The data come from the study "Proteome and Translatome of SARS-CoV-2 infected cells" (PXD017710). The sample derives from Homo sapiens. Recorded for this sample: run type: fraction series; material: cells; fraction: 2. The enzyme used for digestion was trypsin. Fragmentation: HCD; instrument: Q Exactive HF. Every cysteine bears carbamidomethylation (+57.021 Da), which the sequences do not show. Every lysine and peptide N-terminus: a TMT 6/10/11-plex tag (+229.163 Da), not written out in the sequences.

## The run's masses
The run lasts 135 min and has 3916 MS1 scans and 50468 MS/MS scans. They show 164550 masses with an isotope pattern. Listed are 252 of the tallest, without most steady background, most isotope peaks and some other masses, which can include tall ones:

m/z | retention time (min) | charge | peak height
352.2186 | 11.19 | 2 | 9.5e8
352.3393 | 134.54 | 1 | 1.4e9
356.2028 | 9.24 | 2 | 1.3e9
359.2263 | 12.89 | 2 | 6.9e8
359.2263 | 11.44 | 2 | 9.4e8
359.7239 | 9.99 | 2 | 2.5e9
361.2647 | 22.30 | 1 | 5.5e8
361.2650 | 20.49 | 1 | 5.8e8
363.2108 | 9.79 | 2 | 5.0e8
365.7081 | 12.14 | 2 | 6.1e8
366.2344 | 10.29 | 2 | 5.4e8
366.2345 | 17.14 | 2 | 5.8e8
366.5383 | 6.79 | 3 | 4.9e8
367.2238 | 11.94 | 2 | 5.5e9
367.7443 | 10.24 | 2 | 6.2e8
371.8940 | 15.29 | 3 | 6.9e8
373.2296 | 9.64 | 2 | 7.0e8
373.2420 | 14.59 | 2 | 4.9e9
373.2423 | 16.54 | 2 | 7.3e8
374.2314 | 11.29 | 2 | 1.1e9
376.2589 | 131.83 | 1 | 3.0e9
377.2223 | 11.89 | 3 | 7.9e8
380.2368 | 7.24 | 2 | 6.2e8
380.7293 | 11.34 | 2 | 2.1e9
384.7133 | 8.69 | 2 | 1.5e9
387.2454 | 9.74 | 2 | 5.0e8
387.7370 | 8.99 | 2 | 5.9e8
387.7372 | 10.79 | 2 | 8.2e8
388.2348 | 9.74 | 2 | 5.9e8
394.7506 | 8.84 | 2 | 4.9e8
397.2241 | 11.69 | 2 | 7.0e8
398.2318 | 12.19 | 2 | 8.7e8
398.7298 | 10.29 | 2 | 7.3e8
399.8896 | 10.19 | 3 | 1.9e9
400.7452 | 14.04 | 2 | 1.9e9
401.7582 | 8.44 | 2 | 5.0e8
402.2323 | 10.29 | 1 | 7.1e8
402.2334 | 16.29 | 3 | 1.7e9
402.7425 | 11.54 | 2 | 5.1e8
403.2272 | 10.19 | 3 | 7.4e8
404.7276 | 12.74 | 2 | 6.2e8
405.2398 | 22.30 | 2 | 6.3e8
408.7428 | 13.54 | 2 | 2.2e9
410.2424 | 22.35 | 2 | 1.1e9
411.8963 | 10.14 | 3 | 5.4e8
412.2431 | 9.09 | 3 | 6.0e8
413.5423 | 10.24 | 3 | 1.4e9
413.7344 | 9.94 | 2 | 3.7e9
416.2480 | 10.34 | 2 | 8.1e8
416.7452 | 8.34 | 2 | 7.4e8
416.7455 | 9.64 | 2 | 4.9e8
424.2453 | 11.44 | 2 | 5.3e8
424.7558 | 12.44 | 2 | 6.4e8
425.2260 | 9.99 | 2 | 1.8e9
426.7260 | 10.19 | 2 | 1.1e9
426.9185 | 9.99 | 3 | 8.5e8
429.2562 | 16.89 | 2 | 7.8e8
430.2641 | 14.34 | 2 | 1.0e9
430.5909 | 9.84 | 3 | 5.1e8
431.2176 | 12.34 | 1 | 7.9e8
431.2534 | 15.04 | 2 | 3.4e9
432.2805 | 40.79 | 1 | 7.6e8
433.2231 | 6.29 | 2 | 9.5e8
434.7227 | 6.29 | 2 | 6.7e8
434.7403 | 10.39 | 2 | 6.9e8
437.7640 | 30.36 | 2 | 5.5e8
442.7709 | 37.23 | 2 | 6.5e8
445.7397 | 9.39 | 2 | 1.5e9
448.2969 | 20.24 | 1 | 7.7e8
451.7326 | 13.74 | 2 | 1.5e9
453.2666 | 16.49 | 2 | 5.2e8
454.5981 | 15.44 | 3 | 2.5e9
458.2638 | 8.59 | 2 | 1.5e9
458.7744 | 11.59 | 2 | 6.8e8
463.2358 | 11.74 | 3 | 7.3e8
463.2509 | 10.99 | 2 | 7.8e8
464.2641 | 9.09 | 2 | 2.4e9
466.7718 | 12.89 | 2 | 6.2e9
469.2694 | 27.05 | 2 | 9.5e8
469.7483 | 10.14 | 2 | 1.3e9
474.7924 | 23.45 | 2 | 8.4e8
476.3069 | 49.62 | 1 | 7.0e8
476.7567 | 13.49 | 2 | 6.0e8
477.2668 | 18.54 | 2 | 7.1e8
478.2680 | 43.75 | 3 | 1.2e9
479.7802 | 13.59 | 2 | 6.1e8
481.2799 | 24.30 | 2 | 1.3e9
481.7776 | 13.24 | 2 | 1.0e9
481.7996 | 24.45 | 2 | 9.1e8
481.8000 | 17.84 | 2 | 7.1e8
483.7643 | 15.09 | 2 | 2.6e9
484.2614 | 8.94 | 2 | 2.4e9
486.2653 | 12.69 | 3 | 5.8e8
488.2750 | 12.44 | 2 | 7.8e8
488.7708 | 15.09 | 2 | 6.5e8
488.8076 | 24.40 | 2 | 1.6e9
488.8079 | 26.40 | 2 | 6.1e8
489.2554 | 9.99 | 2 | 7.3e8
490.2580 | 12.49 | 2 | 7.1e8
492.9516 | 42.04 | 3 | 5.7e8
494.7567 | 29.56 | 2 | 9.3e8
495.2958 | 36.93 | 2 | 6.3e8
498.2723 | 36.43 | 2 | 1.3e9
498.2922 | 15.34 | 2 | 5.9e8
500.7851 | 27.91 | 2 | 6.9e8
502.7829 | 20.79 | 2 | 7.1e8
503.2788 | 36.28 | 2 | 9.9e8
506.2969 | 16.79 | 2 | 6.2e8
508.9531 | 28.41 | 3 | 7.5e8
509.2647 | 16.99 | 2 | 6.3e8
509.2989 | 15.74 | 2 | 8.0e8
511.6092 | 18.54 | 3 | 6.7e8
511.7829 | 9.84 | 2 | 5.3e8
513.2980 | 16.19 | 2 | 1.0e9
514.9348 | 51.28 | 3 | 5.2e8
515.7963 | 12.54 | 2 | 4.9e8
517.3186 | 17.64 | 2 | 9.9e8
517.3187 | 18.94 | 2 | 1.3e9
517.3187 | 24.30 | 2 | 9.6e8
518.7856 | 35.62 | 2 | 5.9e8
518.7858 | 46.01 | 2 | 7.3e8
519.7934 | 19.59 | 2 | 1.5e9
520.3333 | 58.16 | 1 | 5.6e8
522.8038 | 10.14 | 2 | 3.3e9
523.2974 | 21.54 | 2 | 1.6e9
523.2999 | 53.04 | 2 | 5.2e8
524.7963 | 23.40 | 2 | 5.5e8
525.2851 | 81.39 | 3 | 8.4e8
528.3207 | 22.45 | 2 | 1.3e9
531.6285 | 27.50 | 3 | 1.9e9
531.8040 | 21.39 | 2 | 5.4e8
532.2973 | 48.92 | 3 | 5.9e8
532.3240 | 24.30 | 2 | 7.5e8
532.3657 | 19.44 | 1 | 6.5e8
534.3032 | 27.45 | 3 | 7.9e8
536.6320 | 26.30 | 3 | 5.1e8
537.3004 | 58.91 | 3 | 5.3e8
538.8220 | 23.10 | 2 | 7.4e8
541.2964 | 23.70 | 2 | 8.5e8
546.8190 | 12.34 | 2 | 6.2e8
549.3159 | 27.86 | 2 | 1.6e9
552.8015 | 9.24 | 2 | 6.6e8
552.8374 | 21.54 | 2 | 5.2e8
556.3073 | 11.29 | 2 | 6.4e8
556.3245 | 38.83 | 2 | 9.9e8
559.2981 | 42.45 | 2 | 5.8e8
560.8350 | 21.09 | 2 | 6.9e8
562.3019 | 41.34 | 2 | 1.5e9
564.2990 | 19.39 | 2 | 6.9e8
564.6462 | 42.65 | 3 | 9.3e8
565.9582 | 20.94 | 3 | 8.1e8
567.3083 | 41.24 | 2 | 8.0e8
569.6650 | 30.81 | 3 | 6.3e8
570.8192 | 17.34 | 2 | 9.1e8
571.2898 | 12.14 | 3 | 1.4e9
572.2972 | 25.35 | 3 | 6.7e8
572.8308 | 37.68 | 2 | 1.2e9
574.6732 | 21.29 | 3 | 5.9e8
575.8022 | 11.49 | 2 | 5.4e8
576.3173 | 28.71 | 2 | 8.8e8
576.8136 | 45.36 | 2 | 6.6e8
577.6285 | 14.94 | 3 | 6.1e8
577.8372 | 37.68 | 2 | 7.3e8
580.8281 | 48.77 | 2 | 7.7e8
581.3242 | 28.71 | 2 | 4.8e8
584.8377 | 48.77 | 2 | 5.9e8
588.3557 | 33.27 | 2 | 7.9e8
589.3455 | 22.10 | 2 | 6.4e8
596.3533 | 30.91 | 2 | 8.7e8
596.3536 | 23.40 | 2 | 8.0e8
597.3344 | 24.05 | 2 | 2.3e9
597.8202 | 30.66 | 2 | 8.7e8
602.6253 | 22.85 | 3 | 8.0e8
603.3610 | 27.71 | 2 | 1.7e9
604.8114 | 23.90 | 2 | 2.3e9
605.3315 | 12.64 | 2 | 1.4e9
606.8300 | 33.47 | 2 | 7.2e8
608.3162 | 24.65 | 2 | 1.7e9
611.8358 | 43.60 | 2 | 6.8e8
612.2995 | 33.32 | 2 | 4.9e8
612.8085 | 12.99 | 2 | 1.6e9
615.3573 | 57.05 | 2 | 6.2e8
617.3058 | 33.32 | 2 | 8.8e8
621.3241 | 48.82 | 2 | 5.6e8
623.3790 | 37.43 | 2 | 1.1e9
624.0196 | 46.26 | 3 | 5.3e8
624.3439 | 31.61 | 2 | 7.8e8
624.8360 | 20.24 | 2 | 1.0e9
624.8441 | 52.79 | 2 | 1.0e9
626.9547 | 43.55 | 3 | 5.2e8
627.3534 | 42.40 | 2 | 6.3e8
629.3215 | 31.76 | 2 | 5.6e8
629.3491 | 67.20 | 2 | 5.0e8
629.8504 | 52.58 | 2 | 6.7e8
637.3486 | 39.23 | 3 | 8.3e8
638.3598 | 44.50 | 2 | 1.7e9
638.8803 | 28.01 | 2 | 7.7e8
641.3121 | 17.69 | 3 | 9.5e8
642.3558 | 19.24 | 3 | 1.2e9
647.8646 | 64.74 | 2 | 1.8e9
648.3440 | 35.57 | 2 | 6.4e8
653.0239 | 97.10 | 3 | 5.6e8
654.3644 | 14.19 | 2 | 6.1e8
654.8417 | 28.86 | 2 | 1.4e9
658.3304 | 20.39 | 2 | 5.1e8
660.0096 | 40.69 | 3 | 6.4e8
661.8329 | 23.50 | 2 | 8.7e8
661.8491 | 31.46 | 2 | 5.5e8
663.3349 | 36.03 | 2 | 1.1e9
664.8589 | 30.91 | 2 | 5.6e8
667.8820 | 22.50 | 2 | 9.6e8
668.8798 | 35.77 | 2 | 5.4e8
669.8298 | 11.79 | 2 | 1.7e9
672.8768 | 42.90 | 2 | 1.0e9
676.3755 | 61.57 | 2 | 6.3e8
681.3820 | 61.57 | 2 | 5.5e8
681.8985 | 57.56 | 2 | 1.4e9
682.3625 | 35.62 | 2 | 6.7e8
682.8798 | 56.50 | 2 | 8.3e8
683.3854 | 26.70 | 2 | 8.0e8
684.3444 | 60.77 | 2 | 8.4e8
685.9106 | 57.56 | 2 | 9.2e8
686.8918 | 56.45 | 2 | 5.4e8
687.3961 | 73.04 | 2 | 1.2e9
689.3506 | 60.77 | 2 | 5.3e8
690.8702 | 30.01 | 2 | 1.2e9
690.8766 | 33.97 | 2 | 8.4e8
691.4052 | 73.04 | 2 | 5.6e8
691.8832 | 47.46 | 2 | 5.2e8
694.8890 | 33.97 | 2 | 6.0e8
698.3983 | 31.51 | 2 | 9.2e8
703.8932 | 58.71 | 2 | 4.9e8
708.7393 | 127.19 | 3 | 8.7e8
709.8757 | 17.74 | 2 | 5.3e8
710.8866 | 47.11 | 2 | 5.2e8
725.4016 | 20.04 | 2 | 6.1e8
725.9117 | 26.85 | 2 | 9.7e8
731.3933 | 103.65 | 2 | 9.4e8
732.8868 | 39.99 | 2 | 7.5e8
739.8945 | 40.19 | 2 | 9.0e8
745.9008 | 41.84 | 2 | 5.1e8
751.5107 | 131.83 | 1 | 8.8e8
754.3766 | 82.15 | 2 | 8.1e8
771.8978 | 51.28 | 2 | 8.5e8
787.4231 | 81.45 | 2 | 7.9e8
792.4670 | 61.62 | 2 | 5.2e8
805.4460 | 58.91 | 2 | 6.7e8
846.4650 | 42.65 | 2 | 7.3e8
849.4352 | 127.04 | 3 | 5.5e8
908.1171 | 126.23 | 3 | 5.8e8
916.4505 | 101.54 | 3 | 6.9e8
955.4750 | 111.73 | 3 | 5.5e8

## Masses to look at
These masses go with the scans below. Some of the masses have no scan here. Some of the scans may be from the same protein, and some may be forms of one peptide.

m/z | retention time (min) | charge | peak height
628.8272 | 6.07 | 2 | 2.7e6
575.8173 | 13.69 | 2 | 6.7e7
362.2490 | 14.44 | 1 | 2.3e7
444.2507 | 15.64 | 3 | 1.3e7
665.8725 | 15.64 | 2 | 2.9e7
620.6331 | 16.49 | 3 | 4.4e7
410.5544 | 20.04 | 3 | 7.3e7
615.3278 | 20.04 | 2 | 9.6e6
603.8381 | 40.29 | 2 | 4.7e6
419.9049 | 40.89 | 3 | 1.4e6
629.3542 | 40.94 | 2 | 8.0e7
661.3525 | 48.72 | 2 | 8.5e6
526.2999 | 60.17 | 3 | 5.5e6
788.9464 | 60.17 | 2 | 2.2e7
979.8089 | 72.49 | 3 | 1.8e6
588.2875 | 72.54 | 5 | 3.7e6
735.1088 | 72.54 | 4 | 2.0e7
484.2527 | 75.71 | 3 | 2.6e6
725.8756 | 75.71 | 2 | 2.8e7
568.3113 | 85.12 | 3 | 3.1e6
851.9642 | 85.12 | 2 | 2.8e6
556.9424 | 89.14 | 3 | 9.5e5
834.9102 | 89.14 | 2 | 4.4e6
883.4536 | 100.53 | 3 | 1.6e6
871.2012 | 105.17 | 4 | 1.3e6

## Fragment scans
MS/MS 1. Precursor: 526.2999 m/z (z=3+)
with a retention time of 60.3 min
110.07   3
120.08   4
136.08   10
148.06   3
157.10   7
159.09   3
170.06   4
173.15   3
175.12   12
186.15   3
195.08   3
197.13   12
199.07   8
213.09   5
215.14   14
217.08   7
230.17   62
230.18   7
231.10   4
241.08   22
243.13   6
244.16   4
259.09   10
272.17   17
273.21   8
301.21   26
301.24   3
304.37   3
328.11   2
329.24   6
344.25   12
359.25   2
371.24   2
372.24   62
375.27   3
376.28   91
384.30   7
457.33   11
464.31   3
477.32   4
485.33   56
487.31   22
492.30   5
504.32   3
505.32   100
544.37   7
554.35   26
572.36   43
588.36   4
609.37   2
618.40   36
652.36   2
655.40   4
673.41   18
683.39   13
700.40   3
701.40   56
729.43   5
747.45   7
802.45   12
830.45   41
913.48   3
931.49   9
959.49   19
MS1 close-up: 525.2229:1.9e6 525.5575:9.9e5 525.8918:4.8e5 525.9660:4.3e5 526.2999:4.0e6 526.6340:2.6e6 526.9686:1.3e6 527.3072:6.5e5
Proposed peptide: AALSEEELEK (near certain, 99%)
Protein: Eukaryotic translation initiation factor 4 gamma 1 (EIF4G1, Q04637)
Interpreted peaks: 199.07: internal SE-H2O, 215.14: internal EL-CO, 217.08: internal SE, 230.17: whole tag, 231.10: internal EE-CO, 241.08: internal EE-H2O, 243.13: internal EL, 244.16: y2-H2O(2+), 259.09: internal EE, 273.21: a1, 301.21: b1, 344.25: a2, 359.25: y1-NH3, 372.24: b2, 376.28: y1, 457.33: a3, 485.33: b3, 487.31: y2-H2O, 505.32: y2, 544.37: a4, 554.35: b4-H2O, 572.36: b4, 618.40: y3, 673.41: a5, 683.39: b5-H2O, 701.40: b5, 729.43: y4-H2O, 747.45: y4, 802.45: a6, 830.45: b6, 931.49: a7, 959.49: b7

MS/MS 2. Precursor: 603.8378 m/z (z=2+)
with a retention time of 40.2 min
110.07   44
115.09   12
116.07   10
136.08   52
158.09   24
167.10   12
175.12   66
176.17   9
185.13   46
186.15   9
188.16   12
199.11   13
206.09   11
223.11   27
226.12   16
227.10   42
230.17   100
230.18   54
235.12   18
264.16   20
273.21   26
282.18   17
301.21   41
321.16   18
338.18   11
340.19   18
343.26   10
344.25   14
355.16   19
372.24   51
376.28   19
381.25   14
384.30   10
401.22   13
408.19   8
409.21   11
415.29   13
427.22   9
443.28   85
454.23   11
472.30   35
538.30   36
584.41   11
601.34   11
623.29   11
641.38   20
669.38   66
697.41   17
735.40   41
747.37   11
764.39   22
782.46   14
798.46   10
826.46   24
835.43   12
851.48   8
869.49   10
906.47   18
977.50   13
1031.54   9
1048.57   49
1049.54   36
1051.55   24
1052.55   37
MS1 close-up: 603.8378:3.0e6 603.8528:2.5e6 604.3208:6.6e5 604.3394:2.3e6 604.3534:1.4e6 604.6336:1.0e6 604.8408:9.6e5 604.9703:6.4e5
Proposed peptide: AAAPELSYR (near certain, 99%)
Protein: Myogenesis-regulating glycosidase (MYORG, Q6NSJ0)
Interpreted peaks: 136.08: imm Y, 158.09: y1-NH3, 175.12: y1, 230.17: whole tag, 273.21: a1, 301.21: b1, 321.16: y2-NH3, 338.18: y2, 340.19: internal PEL, 344.25: a2, 372.24: b2, 408.19: y3-NH3, 415.29: a3, 427.22: internal PELS, 443.28: b3, 538.30: y4, 641.38: a5, 669.38: b5, 747.37: y6-NH3, 764.39: y6, 782.46: b6, 835.43: y7, 851.48: b7-H2O, 869.49: b7, 906.47: y8

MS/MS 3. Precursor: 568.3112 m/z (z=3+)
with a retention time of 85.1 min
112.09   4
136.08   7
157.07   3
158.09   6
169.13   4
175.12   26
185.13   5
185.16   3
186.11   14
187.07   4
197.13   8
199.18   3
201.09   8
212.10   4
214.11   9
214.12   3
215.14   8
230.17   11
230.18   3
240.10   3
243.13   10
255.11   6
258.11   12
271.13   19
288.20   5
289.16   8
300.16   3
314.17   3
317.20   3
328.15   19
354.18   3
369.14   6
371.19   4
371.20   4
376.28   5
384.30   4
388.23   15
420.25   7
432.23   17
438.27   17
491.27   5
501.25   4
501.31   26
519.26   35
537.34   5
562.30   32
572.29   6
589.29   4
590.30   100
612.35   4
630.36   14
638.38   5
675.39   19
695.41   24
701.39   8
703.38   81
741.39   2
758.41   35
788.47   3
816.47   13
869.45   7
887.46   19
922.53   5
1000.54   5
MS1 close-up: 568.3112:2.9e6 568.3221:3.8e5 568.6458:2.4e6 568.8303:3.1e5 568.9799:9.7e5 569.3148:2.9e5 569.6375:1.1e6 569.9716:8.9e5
Proposed peptide: SDSALLEGAELVNR (near certain, 99%)
Protein: Huntingtin (HTT, P42858)
Interpreted peaks: 112.09: imm R-NH3, 158.09: y1-NH3, 175.12: y1, 185.13: internal AL, 187.07: internal EG, 201.09: internal AE, 214.12: internal VN, 215.14: internal LE-CO, 230.17: whole tag, 240.10: internal EGA-H2O, 243.13: internal LE, 258.11: internal EGA, 289.16: y2, 300.16: internal LEG, 314.17: internal AEL, 317.20: b1, 371.19: internal LEGA, 371.20: y3-NH3, 388.23: y3, 432.23: b2, 491.27: a3, 501.25: b3-H2O, 501.31: y4, 519.26: b3, 562.30: precursor-H2O(3+), 572.29: b4-H2O, 590.30: b4, 612.35: y5-H2O, 630.36: y5, 675.39: a5, 701.39: y6, 703.38: b5, 741.39: y7-NH3, 758.41: y7, 788.47: a6, 816.47: b6, 869.45: y8-H2O, 887.46: y8, 1000.54: y9

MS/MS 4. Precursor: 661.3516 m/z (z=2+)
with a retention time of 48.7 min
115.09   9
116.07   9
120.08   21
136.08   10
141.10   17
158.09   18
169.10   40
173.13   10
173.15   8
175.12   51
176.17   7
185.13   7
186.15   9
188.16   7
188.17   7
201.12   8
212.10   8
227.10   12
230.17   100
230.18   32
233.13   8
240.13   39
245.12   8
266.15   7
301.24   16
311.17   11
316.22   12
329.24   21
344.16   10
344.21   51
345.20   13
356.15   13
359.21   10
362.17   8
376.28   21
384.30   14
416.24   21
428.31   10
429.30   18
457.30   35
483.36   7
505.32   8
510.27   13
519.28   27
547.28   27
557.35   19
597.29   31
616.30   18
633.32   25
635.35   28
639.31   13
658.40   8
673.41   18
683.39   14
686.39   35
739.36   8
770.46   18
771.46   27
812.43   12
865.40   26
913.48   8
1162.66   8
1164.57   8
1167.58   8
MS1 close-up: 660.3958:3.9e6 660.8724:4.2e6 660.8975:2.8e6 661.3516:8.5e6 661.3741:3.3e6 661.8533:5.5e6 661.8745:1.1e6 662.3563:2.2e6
Proposed peptide: NLPEETFSR (near certain, 99%)
Protein: Huntingtin (HTT, P42858)
Interpreted peaks: 120.08: imm F, 158.09: y1-NH3, 175.12: y1, 230.17: whole tag, 245.12: y2-NH3, 316.22: a1, 344.21: b1, 356.15: internal PEE, 429.30: a2, 457.30: b2, 510.27: y4, 639.31: y5, 683.39: b4, 812.43: b5, 865.40: y7, 913.48: b6

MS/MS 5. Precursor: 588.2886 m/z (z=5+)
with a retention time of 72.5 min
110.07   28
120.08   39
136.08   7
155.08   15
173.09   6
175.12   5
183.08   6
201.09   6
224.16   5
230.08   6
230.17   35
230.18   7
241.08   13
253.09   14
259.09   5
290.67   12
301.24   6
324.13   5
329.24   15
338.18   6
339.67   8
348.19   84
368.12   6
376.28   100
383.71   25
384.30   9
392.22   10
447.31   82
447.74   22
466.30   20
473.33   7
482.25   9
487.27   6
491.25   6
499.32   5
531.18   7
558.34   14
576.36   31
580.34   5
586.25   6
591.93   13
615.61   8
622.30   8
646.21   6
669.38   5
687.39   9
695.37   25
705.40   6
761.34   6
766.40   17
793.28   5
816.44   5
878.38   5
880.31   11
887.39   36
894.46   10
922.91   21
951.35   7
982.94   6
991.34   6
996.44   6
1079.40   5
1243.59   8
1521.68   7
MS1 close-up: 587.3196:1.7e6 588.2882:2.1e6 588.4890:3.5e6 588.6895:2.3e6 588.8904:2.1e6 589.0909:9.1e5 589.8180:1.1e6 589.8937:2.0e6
Proposed peptide: VHNDAQSFDYDHDAFLGAEEAK (near certain, 99%)
Protein: Calumenin (CALU, O43852)
Interpreted peaks: 110.07: imm H, 120.08: imm F, 136.08: imm Y, 173.09: internal AE-CO, 183.08: internal AE-H2O, 201.09: internal AE, 224.16: y2(2+), 230.08: internal ND, 230.17: whole tag, 241.08: internal EE-H2O, 253.09: internal DH, 259.09: internal EE, 290.67: b3(2+), 301.24: a1, 324.13: internal HDA, 329.24: b1, 339.67: b4-NH3(2+), 348.19: b4(2+), 368.12: internal DHD, 376.28: y1, 383.71: b5(2+), 447.31: y2, 447.74: b6(2+), 466.30: b2, 482.25: b7-H2O(2+), 491.25: b7(2+), 531.18: internal DYDH, 558.34: y3-H2O, 576.36: y3, 580.34: b3, 591.93: b13(3+), 615.61: b14(3+), 622.30: b9(2+), 687.39: y4-H2O, 695.37: b4, 705.40: y4, 761.34: b11(2+), 766.40: b5, 878.38: b13-H2O(2+), 887.39: b13(2+), 894.46: b6, 922.91: b14(2+), 996.44: b15(2+), 1243.59: b9, 1521.68: b11

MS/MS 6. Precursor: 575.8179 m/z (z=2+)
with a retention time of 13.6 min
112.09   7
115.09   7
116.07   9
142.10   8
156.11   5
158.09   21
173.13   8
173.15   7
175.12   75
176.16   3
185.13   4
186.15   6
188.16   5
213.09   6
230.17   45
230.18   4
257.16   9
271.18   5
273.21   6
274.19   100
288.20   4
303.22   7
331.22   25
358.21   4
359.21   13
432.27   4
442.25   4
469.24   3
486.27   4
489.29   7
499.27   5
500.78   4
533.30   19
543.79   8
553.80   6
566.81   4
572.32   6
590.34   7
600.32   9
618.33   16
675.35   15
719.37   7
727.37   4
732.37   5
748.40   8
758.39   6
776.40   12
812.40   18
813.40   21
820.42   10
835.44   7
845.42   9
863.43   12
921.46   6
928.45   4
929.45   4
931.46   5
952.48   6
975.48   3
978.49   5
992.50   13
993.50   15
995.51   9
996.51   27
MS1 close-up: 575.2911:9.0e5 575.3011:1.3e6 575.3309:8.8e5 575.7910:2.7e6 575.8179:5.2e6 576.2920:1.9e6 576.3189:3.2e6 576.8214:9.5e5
Proposed peptide: TTGEGTSLR (near certain, 99%)
Protein: DNA replication licensing factor MCM6 (MCM6, Q14566)
Interpreted peaks: 112.09: imm R-NH3, 158.09: y1-NH3, 175.12: y1, 230.17: whole tag, 271.18: y2-NH3, 288.20: y2, 303.22: a1, 331.22: b1, 358.21: y3-NH3, 432.27: b2, 489.29: b3, 533.30: y5, 566.81: precursor-H2O(2+), 590.34: a4, 600.32: b4-H2O, 618.33: b4, 675.35: b5, 719.37: y7, 748.40: a6, 758.39: b6-H2O, 776.40: b6, 820.42: y8, 835.44: a7, 845.42: b7-H2O, 863.43: b7

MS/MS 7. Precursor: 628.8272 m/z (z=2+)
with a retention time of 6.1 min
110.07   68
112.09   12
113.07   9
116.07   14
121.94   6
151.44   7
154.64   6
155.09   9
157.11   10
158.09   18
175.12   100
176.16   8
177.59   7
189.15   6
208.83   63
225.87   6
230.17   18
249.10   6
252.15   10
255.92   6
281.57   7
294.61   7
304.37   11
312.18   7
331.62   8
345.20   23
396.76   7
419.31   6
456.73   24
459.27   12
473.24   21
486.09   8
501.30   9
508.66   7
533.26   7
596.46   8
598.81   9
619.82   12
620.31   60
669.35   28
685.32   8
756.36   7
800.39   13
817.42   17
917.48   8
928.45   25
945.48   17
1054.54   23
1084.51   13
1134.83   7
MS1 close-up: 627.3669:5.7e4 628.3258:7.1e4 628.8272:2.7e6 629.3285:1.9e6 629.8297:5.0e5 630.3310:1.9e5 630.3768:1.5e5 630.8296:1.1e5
Proposed peptide: DRANMQHR (near certain, 99%)
Protein: Heterogeneous nuclear ribonucleoprotein F (HNRNPF, P52597)
Interpreted peaks: 110.07: imm H, 112.09: imm R-NH3, 157.11: y1-H2O, 158.09: y1-NH3, 175.12: y1, 230.17: whole tag, 312.18: y2, 345.20: b1, 456.73: y7(2+), 473.24: b6(2+), 501.30: b2, 533.26: b7-NH3(2+), 619.82: precursor-H2O(2+), 620.31: precursor-NH3(2+), 669.35: b4-NH3, 685.32: y5, 756.36: y6, 800.39: b5-NH3, 817.42: b5, 917.48: a6, 928.45: b6-NH3, 945.48: b6

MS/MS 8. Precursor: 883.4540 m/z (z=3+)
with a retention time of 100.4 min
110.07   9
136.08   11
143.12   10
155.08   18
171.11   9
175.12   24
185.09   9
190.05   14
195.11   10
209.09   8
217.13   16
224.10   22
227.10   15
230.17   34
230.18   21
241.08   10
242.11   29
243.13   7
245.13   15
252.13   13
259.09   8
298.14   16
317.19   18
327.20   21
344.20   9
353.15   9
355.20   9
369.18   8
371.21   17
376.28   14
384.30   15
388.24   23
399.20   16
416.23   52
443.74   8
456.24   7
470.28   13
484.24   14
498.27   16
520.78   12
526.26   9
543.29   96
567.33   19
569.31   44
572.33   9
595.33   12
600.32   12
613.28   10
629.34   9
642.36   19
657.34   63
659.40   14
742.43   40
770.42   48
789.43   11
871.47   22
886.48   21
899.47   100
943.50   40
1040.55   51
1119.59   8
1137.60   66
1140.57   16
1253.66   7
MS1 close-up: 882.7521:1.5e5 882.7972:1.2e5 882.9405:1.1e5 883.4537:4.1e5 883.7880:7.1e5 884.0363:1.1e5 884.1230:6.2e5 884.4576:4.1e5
Proposed peptide: GEPSGIEPSGLEEPPGPFVPEAAR (near certain, 99%)
Protein: LIM domain-containing protein ajuba (AJUBA, Q96IF1)
Interpreted peaks: 143.12: internal GI-CO, 155.08: internal PG, 171.11: internal GI, 175.12: y1, 185.09: internal PS, 195.11: internal PP, 209.09: internal EP-H2O, 217.13: internal PF-CO, 224.10: internal PSG-H2O, 227.10: internal EP, 230.17: whole tag, 241.08: internal EE-H2O, 242.11: internal PSG, 243.13: internal IE, 245.13: internal PF, 252.13: internal PPG, 259.09: internal EE, 298.14: internal PEA, 317.19: y3, 344.20: internal PFV, 355.20: internal PSGI, 369.18: internal PEAA, 388.24: a2, 399.20: internal PGPF, 416.23: b2, 443.74: y8(2+), 484.24: internal PSGIE, 498.27: internal PGPFV, 520.78: y10(2+), 526.26: y5-NH3, 543.29: y5, 569.31: y11(2+), 572.33: a4, 595.33: internal PPGPFV, 600.32: b4, 613.28: internal PSGLEE, 629.34: a5, 642.36: y6, 657.34: b5, 742.43: a6, 770.42: b6, 789.43: y7, 871.47: a7, 886.48: y8, 899.47: b7, 943.50: y9, 1040.55: y10, 1119.59: y11-H2O, 1137.60: y11, 1140.57: b10, 1253.66: b11

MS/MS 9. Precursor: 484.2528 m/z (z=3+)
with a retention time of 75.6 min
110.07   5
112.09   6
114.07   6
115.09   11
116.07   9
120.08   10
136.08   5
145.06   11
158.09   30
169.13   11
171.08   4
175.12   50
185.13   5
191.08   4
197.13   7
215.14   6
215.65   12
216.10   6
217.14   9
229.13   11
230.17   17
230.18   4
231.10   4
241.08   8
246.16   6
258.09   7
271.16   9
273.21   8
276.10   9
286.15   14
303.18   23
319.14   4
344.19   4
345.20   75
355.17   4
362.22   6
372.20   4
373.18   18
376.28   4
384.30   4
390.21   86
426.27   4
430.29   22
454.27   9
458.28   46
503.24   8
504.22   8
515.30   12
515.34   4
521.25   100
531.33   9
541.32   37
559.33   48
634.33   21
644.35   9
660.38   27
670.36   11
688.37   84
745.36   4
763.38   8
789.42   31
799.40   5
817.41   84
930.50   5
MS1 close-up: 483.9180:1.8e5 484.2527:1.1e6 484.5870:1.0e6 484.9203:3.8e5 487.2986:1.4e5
Proposed peptide: DITEEIMSGAR (near certain, 99%)
Protein: Eukaryotic translation initiation factor 4 gamma 1 (EIF4G1, Q04637)
Interpreted peaks: 112.09: imm R-NH3, 145.06: internal SG, 158.09: y1-NH3, 175.12: y1, 197.13: internal IT-H2O, 215.14: internal IT, 216.10: internal SGA, 229.13: y2-NH3, 230.17: whole tag, 231.10: internal TE, 246.16: y2, 258.09: internal MSG-H2O, 276.10: internal MSG, 286.15: y3-NH3, 303.18: y3, 345.20: b1, 372.20: y4-H2O, 373.18: y4-NH3, 390.21: y4, 430.29: a2, 458.28: b2, 503.24: y5-H2O, 504.22: y5-NH3, 521.25: y5, 531.33: a3, 541.32: b3-H2O, 559.33: b3, 634.33: y6, 660.38: a4, 670.36: b4-H2O, 688.37: b4, 745.36: y7-H2O, 763.38: y7, 789.42: a5, 799.40: b5-H2O, 817.41: b5, 930.50: b6

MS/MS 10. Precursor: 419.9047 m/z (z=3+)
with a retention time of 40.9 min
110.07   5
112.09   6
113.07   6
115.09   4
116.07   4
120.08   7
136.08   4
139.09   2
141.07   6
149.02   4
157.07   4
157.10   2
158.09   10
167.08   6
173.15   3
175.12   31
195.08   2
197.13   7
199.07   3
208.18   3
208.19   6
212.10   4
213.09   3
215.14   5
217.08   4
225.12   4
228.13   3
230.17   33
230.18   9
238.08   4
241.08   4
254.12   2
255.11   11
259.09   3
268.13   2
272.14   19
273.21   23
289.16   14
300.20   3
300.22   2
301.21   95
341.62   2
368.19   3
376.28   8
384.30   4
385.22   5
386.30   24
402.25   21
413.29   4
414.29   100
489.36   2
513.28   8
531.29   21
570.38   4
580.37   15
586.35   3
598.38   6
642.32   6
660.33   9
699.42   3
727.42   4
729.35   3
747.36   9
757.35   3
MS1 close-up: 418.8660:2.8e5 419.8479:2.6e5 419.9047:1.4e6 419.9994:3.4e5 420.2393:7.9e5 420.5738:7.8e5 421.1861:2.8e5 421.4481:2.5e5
Proposed peptide: ALPSEELNR (near certain, 99%)
Protein: Eukaryotic translation initiation factor 4 gamma 1 (EIF4G1, Q04637)
Interpreted peaks: 112.09: imm R-NH3, 158.09: y1-NH3, 175.12: y1, 199.07: internal SE-H2O, 217.08: internal SE, 228.13: internal LN, 230.17: whole tag, 241.08: internal EE-H2O, 259.09: internal EE, 272.14: y2-NH3, 273.21: a1, 289.16: y2, 301.21: b1, 385.22: y3-NH3, 386.30: a2, 402.25: y3, 414.29: b2, 513.28: y4-H2O, 531.29: y4, 570.38: a4, 580.37: b4-H2O, 598.38: b4, 642.32: y5-H2O, 660.33: y5, 699.42: a5, 727.42: b5, 729.35: y6-H2O, 747.36: y6

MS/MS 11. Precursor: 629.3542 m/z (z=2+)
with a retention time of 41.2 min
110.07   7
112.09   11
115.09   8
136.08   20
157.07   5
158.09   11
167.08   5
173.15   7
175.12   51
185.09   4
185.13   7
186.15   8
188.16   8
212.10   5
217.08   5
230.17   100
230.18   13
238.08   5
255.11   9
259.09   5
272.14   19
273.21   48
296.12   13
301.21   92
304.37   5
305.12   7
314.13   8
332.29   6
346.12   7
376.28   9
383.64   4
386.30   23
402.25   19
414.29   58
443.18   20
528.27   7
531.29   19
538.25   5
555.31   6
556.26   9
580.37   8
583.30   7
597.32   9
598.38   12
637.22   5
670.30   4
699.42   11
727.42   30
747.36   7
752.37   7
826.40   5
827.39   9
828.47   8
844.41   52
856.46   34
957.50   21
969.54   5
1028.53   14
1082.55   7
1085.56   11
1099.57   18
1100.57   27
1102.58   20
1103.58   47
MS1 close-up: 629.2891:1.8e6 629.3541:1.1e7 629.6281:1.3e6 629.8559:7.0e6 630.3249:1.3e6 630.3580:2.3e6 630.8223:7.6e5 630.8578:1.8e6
Same neutral mass as scan 10, at another charge and at about the same time. The peaks in common include that scan's b1, b2, b4, b5, y1, y3, y4 and y6.
Proposed peptide: ALPSEELNR (near certain, 99%)
Protein: Eukaryotic translation initiation factor 4 gamma 1 (EIF4G1, Q04637)
Interpreted peaks: 112.09: imm R-NH3, 158.09: y1-NH3, 167.08: internal PS-H2O, 175.12: y1, 185.09: internal PS, 217.08: internal SE, 230.17: whole tag, 259.09: internal EE, 272.14: y2-NH3, 273.21: a1, 296.12: internal PSE-H2O, 301.21: b1, 314.13: internal PSE, 346.12: internal SEE, 386.30: a2, 402.25: y3, 414.29: b2, 443.18: internal PSEE, 531.29: y4, 556.26: internal PSEEL, 580.37: b4-H2O, 598.38: b4, 670.30: internal PSEELN, 699.42: a5, 727.42: b5, 747.36: y6, 826.40: y7-H2O, 827.39: y7-NH3, 828.47: a6, 844.41: y7, 856.46: b6, 957.50: y8, 969.54: b7

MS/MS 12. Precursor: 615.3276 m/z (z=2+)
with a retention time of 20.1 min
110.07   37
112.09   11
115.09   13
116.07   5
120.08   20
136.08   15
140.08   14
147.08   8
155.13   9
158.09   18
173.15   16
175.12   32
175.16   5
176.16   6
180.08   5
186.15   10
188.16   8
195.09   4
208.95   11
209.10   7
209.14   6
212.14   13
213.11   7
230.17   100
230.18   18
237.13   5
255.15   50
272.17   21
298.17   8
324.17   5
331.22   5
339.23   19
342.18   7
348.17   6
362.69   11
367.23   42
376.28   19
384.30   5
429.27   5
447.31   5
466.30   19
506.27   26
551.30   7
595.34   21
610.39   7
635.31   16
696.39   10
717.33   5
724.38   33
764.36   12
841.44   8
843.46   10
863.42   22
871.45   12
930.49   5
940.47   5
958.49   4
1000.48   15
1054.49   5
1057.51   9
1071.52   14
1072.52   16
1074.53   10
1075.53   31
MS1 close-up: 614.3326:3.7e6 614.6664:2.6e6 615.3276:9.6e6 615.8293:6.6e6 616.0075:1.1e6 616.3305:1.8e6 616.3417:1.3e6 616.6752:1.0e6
Proposed peptide: HVEEFSPR (near certain, 99%)
Protein: DNA replication licensing factor MCM6 (MCM6, Q14566)
Interpreted peaks: 110.07: imm H, 112.09: imm R-NH3, 120.08: imm F, 158.09: y1-NH3, 175.12: y1, 230.17: whole tag, 255.15: y2-NH3, 272.17: y2, 339.23: a1, 342.18: y3-NH3, 362.69: b4(2+), 367.23: b1, 466.30: b2, 506.27: y4, 595.34: b3, 635.31: y5, 696.39: a4, 724.38: b4, 764.36: y6, 843.46: a5, 863.42: y7, 871.45: b5, 930.49: a6, 940.47: b6-H2O, 958.49: b6

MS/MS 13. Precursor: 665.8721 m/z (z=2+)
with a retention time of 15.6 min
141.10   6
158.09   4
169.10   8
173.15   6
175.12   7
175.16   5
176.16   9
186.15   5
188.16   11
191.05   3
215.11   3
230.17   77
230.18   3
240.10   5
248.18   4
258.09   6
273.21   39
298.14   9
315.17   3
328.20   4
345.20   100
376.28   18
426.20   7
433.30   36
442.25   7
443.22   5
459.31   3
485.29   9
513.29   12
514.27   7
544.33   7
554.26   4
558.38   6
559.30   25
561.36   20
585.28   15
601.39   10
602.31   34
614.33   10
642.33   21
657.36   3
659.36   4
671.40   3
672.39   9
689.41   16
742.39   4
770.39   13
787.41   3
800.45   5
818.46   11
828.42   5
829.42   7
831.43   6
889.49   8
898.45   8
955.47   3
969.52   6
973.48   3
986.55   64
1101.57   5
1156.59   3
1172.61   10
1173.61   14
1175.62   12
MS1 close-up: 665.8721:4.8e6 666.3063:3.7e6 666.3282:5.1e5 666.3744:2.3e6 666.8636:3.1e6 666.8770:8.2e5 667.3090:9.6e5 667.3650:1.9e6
Proposed peptide: DPAEQQGK (near certain, 99%)
Protein: Eukaryotic translation initiation factor 4 gamma 1 (EIF4G1, Q04637)
Interpreted peaks: 141.10: internal PA-CO, 169.10: internal PA, 230.17: whole tag, 298.14: internal PAE, 345.20: b1, 376.28: y1, 426.20: internal PAEQ, 433.30: y2, 442.25: b2, 485.29: a3, 513.29: b3, 544.33: y3-NH3, 554.26: internal PAEQQ, 561.36: y3, 614.33: a4, 642.33: b4, 657.36: precursor-NH3(2+), 671.40: y4-H2O, 672.39: y4-NH3, 689.41: y4, 742.39: a5, 770.39: b5, 800.45: y5-H2O, 818.46: y5, 889.49: y6, 898.45: b6, 955.47: b7, 969.52: y7-NH3, 986.55: y7

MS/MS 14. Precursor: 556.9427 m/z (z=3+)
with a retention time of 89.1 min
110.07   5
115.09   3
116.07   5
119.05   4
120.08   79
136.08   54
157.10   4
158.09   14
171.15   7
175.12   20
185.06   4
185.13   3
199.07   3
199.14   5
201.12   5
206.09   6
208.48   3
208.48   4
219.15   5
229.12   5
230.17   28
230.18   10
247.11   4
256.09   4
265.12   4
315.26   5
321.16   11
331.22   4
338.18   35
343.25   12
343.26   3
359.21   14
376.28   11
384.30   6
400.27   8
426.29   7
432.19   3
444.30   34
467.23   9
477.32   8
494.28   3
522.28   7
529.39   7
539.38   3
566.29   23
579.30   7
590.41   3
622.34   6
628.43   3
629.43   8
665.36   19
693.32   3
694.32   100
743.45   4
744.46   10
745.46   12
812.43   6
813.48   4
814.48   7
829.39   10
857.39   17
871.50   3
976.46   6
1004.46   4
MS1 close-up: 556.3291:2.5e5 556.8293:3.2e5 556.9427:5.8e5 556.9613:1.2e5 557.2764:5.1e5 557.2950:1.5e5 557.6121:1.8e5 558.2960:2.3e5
Proposed peptide: EYGDYFVVEYR (near certain, 99%)
Protein: Mucin-17 (MUC17, Q685J3)
Interpreted peaks: 120.08: imm F, 136.08: imm Y, 158.09: y1-NH3, 171.15: internal VV-CO, 175.12: y1, 199.14: internal VV, 201.12: internal VE-CO, 229.12: internal VE, 230.17: whole tag, 321.16: y2-NH3, 331.22: a1, 338.18: y2, 359.21: b1, 467.23: y3, 494.28: a2, 522.28: b2, 566.29: y4, 579.30: b3, 665.36: y5, 694.32: b4, 812.43: y6, 829.39: a5, 857.39: b5, 976.46: a6, 1004.46: b6

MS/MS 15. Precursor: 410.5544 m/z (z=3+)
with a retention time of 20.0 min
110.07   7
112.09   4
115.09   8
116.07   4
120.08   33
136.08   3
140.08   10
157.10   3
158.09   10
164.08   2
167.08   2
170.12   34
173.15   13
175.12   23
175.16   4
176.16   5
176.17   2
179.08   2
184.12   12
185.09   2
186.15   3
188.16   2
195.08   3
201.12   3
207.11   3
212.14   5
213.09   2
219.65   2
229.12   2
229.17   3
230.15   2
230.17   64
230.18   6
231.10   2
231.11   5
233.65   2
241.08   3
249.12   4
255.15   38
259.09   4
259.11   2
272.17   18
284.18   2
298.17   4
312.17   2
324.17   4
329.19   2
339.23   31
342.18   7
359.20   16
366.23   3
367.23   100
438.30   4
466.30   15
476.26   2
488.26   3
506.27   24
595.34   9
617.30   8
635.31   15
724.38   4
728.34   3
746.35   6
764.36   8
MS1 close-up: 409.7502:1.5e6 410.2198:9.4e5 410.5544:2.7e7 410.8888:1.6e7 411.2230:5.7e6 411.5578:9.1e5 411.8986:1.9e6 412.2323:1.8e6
The same neutral mass as scan 12, at another charge and at about the same time. Shared peaks include that scan's b2, b3, b4, y1, y2, y4, y5 and y6.
Proposed peptide: HVEEFSPR (near certain, 99%)
Protein: DNA replication licensing factor MCM6 (MCM6, Q14566)
Interpreted peaks: 110.07: imm H, 112.09: imm R-NH3, 120.08: imm F, 157.10: internal SP-CO, 158.09: y1-NH3, 167.08: internal SP-H2O, 175.12: y1, 184.12: b1(2+), 185.09: internal SP, 201.12: internal VE-CO, 229.12: internal VE, 230.17: whole tag, 231.10: internal EE-CO, 233.65: b2(2+), 241.08: internal EE-H2O, 255.15: y2-NH3, 259.09: internal EE, 272.17: y2, 298.17: b3(2+), 339.23: a1, 342.18: y3-NH3, 359.20: y3, 367.23: b1, 438.30: a2, 466.30: b2, 488.26: y4-H2O, 506.27: y4, 595.34: b3, 617.30: y5-H2O, 635.31: y5, 724.38: b4, 746.35: y6-H2O, 764.36: y6

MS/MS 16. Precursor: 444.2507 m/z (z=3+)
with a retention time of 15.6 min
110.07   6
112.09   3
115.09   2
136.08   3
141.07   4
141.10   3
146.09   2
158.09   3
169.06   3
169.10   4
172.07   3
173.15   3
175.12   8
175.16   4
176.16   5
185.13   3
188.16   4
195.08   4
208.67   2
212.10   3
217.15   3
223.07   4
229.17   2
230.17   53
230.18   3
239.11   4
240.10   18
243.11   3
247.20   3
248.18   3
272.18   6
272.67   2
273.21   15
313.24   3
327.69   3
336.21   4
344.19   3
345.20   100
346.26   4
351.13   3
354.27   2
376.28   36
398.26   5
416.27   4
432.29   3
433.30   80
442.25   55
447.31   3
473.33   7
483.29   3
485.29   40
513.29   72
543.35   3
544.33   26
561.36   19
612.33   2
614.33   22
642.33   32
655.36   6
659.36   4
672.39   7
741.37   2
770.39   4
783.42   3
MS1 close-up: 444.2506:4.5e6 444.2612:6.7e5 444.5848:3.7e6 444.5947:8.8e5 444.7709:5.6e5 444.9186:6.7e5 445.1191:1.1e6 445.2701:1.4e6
Same neutral mass as scan 13, at another charge and at about the same time. The peaks in common include scan 13's b1, b2, b3, b4, b5, y1, y2 and y3.
Proposed peptide: DPAEQQGK (near certain, 99%)
Protein: Eukaryotic translation initiation factor 4 gamma 1 (EIF4G1, Q04637)
Interpreted peaks: 141.10: internal PA-CO, 169.10: internal PA, 217.15: y2(2+), 230.17: whole tag, 272.67: y3-NH3(2+), 345.20: b1, 376.28: y1, 416.27: y2-NH3, 433.30: y2, 442.25: b2, 485.29: a3, 513.29: b3, 543.35: y3-H2O, 544.33: y3-NH3, 561.36: y3, 614.33: a4, 642.33: b4, 672.39: y4-NH3, 770.39: b5

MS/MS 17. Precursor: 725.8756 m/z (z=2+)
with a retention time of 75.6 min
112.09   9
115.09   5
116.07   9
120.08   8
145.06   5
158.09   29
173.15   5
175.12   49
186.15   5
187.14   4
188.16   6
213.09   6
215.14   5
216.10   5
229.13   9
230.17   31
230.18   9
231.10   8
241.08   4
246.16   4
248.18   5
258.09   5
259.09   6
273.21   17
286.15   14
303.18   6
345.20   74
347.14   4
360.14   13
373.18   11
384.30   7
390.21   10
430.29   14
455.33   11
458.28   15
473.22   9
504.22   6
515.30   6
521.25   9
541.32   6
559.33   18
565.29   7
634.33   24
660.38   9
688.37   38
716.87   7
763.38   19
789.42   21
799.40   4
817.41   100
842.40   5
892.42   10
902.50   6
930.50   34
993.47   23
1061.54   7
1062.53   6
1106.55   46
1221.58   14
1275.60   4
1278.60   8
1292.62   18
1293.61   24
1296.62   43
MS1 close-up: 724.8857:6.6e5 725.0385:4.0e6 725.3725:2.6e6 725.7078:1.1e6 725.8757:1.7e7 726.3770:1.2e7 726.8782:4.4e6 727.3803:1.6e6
Same neutral mass as scan 9, in a different charge state and at about the same time. Recurring here: that scan's b6, y1, y2, y3, y4, y5, y6 and y7.
Proposed peptide: DITEEIMSGAR (near certain, 99%)
Protein: Eukaryotic translation initiation factor 4 gamma 1 (EIF4G1, Q04637)
Interpreted peaks: 112.09: imm R-NH3, 145.06: internal SG, 158.09: y1-NH3, 175.12: y1, 187.14: internal IT-CO, 213.09: internal TE-H2O, 215.14: internal IT, 216.10: internal SGA, 229.13: y2-NH3, 230.17: whole tag, 231.10: internal TE, 241.08: internal EE-H2O, 246.16: y2, 259.09: internal EE, 286.15: y3-NH3, 303.18: y3, 345.20: b1, 347.14: internal MSGA, 360.14: internal TEE, 373.18: y4-NH3, 390.21: y4, 430.29: a2, 458.28: b2, 473.22: internal ITEE, 504.22: y5-NH3, 521.25: y5, 541.32: b3-H2O, 559.33: b3, 634.33: y6, 660.38: a4, 688.37: b4, 716.87: precursor-H2O(2+), 763.38: y7, 789.42: a5, 799.40: b5-H2O, 817.41: b5, 892.42: y8, 902.50: a6, 930.50: b6, 993.47: y9, 1061.54: b7, 1106.55: y10

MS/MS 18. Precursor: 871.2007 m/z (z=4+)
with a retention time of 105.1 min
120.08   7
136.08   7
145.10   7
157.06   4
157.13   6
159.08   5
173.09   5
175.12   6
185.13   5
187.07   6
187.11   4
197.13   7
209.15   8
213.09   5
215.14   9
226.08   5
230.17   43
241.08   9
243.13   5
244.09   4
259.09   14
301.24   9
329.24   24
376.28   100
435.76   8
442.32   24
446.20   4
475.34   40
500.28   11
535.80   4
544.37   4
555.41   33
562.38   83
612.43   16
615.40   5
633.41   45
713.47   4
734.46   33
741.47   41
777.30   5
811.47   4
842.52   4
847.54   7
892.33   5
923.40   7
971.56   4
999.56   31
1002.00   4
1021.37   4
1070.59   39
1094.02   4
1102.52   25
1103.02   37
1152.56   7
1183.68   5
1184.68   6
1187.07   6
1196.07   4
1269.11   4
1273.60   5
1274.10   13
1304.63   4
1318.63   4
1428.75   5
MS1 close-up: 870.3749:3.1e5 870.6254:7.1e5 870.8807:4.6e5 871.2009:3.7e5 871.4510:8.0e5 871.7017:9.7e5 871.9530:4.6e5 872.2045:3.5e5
Proposed peptide: VLLGEEEALEDDSESRSDVSSSALTASVK (near certain, 99%)
Protein: Huntingtin (HTT, P42858)
Interpreted peaks: 145.10: internal TA-CO, 157.13: internal AL-CO, 159.08: internal SA, 173.09: internal TA, 185.13: internal AL, 187.07: internal GE, 187.11: internal VS, 197.13: internal LT-H2O, 215.14: internal LT, 230.17: whole tag, 241.08: internal EE-H2O, 243.13: internal LE, 259.09: internal EE, 301.24: a1, 329.24: b1, 376.28: y1, 442.32: b2, 446.20: internal SRSD, 475.34: y2, 544.37: y3-H2O, 555.41: b3, 562.38: y3, 612.43: b4, 615.40: y4-H2O, 633.41: y4, 713.47: a5, 734.46: y5, 741.47: b5, 847.54: y6, 971.56: a7, 999.56: b7, 1070.59: b8, 1094.02: b18-NH3(2+), 1102.52: b18(2+), 1103.02: b18(2+)+i, 1183.68: b9, 1184.68: b9+i, 1187.07: b20-NH3(2+), 1273.60: b22-H2O(2+), 1274.10: b22-NH3(2+)

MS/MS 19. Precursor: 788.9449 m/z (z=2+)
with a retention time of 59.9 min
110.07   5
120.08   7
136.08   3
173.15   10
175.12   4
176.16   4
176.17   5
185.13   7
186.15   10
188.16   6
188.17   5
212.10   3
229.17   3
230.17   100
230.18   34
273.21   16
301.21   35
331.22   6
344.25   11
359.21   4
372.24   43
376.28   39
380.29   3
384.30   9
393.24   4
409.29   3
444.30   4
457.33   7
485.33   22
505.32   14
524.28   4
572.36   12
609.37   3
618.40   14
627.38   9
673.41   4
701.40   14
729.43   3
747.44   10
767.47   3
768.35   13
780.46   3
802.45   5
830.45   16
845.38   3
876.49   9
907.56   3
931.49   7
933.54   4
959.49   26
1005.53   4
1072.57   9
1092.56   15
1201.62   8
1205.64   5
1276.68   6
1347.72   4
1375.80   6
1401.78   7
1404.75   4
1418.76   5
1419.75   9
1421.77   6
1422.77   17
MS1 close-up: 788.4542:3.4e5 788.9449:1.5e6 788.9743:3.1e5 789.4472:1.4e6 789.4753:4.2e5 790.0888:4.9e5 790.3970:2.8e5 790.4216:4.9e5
Same neutral mass as scan 1, at another charge and at about the same time. Shared peaks include that scan's b4, b5, b6, b7, y1, y2, y3 and y4.
Proposed peptide: AALSEEELEK (near certain, 99%)
Protein: Eukaryotic translation initiation factor 4 gamma 1 (EIF4G1, Q04637)
Interpreted peaks: 185.13: internal AL, 230.17: whole tag, 273.21: a1, 301.21: b1, 344.25: a2, 372.24: b2, 376.28: y1, 457.33: a3, 485.33: b3, 505.32: y2, 572.36: b4, 618.40: y3, 673.41: a5, 701.40: b5, 729.43: y4-H2O, 747.44: y4, 802.45: a6, 830.45: b6, 876.49: y5, 931.49: a7, 959.49: b7, 1005.53: y6, 1072.57: b8, 1092.56: y7, 1201.62: b9, 1205.64: y8, 1276.68: y9

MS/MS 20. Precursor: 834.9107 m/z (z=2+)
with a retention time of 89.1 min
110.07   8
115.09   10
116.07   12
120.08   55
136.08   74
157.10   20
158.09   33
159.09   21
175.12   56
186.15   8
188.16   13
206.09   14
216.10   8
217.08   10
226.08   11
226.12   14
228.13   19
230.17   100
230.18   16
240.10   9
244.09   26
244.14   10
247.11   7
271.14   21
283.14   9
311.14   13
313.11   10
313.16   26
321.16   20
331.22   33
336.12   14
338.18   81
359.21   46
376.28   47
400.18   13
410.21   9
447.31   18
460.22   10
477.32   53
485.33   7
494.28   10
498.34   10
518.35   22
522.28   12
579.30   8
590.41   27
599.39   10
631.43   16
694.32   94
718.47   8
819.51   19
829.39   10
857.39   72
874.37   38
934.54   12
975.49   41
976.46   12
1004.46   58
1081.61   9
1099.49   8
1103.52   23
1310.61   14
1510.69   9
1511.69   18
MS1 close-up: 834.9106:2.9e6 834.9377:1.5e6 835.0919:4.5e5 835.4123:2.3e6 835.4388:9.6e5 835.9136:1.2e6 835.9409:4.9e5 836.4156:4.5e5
The same neutral mass as scan 14, in a different charge state and at about the same time. Shared peaks include scan 14's b1, b2, b3, b4, b5, b6, y1 and y2.
Proposed peptide: EYGDYFVVEYR (near certain, 99%)
Protein: Mucin-17 (MUC17, Q685J3)
Interpreted peaks: 120.08: imm F, 136.08: imm Y, 158.09: y1-NH3, 175.12: y1, 230.17: whole tag, 283.14: internal YF-CO, 311.14: internal YF, 321.16: y2-NH3, 331.22: a1, 336.12: internal YGD, 338.18: y2, 359.21: b1, 410.21: internal YFV, 494.28: a2, 522.28: b2, 579.30: b3, 694.32: b4, 829.39: a5, 857.39: b5, 975.49: y7, 976.46: a6, 1004.46: b6, 1103.52: b7, 1310.61: y10

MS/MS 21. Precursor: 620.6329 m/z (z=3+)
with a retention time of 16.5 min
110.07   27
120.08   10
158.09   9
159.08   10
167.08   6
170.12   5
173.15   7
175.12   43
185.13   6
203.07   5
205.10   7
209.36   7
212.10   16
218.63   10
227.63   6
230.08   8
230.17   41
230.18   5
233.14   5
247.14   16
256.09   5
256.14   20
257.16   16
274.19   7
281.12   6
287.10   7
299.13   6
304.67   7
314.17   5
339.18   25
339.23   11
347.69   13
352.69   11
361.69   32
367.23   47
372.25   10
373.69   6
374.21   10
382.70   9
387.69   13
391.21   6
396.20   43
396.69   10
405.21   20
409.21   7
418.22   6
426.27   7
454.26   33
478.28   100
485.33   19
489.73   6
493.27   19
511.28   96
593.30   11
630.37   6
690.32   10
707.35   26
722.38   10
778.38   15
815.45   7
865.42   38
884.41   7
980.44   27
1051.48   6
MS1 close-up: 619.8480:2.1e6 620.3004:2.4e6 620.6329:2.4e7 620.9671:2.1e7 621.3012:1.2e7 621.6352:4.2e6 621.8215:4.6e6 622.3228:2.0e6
Proposed peptide: HSGPNSADSANDGFVR (near certain, 99%)
Protein: Heterogeneous nuclear ribonucleoprotein F (HNRNPF, P52597)
Interpreted peaks: 110.07: imm H, 120.08: imm F, 158.09: y1-NH3, 159.08: internal SA, 175.12: y1, 203.07: internal DS, 205.10: internal GF, 212.10: internal PN, 218.63: b2-H2O(2+), 227.63: b2(2+), 230.08: internal ND, 230.17: whole tag, 247.14: b3-H2O(2+), 256.14: b3(2+), 257.16: y2-NH3, 274.19: y2, 281.12: internal PNS-H2O, 287.10: internal NDG, 299.13: internal PNS, 304.67: b4(2+), 339.23: a1, 352.69: b5-H2O(2+), 361.69: b5(2+), 367.23: b1, 396.20: b6-H2O(2+), 396.69: b6-NH3(2+), 405.21: b6(2+), 426.27: a2, 454.26: b2, 478.28: y4, 489.73: b8-NH3(2+), 493.27: b3-H2O, 511.28: b3, 593.30: y5, 690.32: y6-NH3, 707.35: y6, 722.38: b5, 778.38: y7, 865.42: y8, 980.44: y9, 1051.48: y10

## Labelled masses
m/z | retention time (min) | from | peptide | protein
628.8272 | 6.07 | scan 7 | DRANMQHR | HNRNPF
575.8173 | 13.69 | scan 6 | TTGEGTSLR | MCM6
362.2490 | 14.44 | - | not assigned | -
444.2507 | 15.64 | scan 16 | DPAEQQGK | EIF4G1
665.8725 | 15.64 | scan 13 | DPAEQQGK | EIF4G1
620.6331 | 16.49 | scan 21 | HSGPNSADSANDGFVR | HNRNPF
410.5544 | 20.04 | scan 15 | HVEEFSPR | MCM6
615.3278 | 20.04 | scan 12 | HVEEFSPR | MCM6
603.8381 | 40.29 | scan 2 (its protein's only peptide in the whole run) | AAAPELSYR | MYORG (rests on one peptide)
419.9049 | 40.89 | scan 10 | ALPSEELNR | EIF4G1
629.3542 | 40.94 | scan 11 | ALPSEELNR | EIF4G1
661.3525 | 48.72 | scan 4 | NLPEETFSR | HTT
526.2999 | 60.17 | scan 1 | AALSEEELEK | EIF4G1
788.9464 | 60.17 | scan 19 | AALSEEELEK | EIF4G1
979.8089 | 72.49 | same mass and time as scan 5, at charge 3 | VHNDAQSFDYDHDAFLGAEEAK | CALU
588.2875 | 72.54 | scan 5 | VHNDAQSFDYDHDAFLGAEEAK | CALU
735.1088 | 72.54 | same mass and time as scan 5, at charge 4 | VHNDAQSFDYDHDAFLGAEEAK | CALU
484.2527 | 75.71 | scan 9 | DITEEIMSGAR | EIF4G1
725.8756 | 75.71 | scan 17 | DITEEIMSGAR | EIF4G1
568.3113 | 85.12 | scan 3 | SDSALLEGAELVNR | HTT
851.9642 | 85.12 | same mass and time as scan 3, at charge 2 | SDSALLEGAELVNR | HTT
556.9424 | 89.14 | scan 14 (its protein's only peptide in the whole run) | EYGDYFVVEYR | MUC17 (rests on one peptide)
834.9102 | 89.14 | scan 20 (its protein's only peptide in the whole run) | EYGDYFVVEYR | MUC17 (rests on one peptide)
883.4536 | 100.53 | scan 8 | GEPSGIEPSGLEEPPGPFVPEAAR | AJUBA
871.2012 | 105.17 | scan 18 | VLLGEEEALEDDSESRSDVSSSALTASVK | HTT

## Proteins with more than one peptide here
- Scans 1, 9, 10, 11, 13, 16, 17 and 19: 4 peptides of Eukaryotic translation initiation factor 4 gamma 1 (EIF4G1, Q04637). These scans cover residues 191-201, 1235-1244, 1437-1445 and 1568-1575 of its 1599 residues.
- Scans 3, 4 and 18: 3 peptides of Huntingtin (HTT, P42858). These scans cover residues 443-471, 1734-1742 and 2112-2125 of its 3142 residues.
- Scans 6, 12 and 15: 2 peptides of DNA replication licensing factor MCM6 (MCM6, Q14566). These scans cover residues 379-387 and 408-415 of its 821 residues.
- Scans 7 and 21: 2 peptides of Heterogeneous nuclear ribonucleoprotein F (HNRNPF, P52597). These scans cover residues 99-114 and 348-355 of its 415 residues.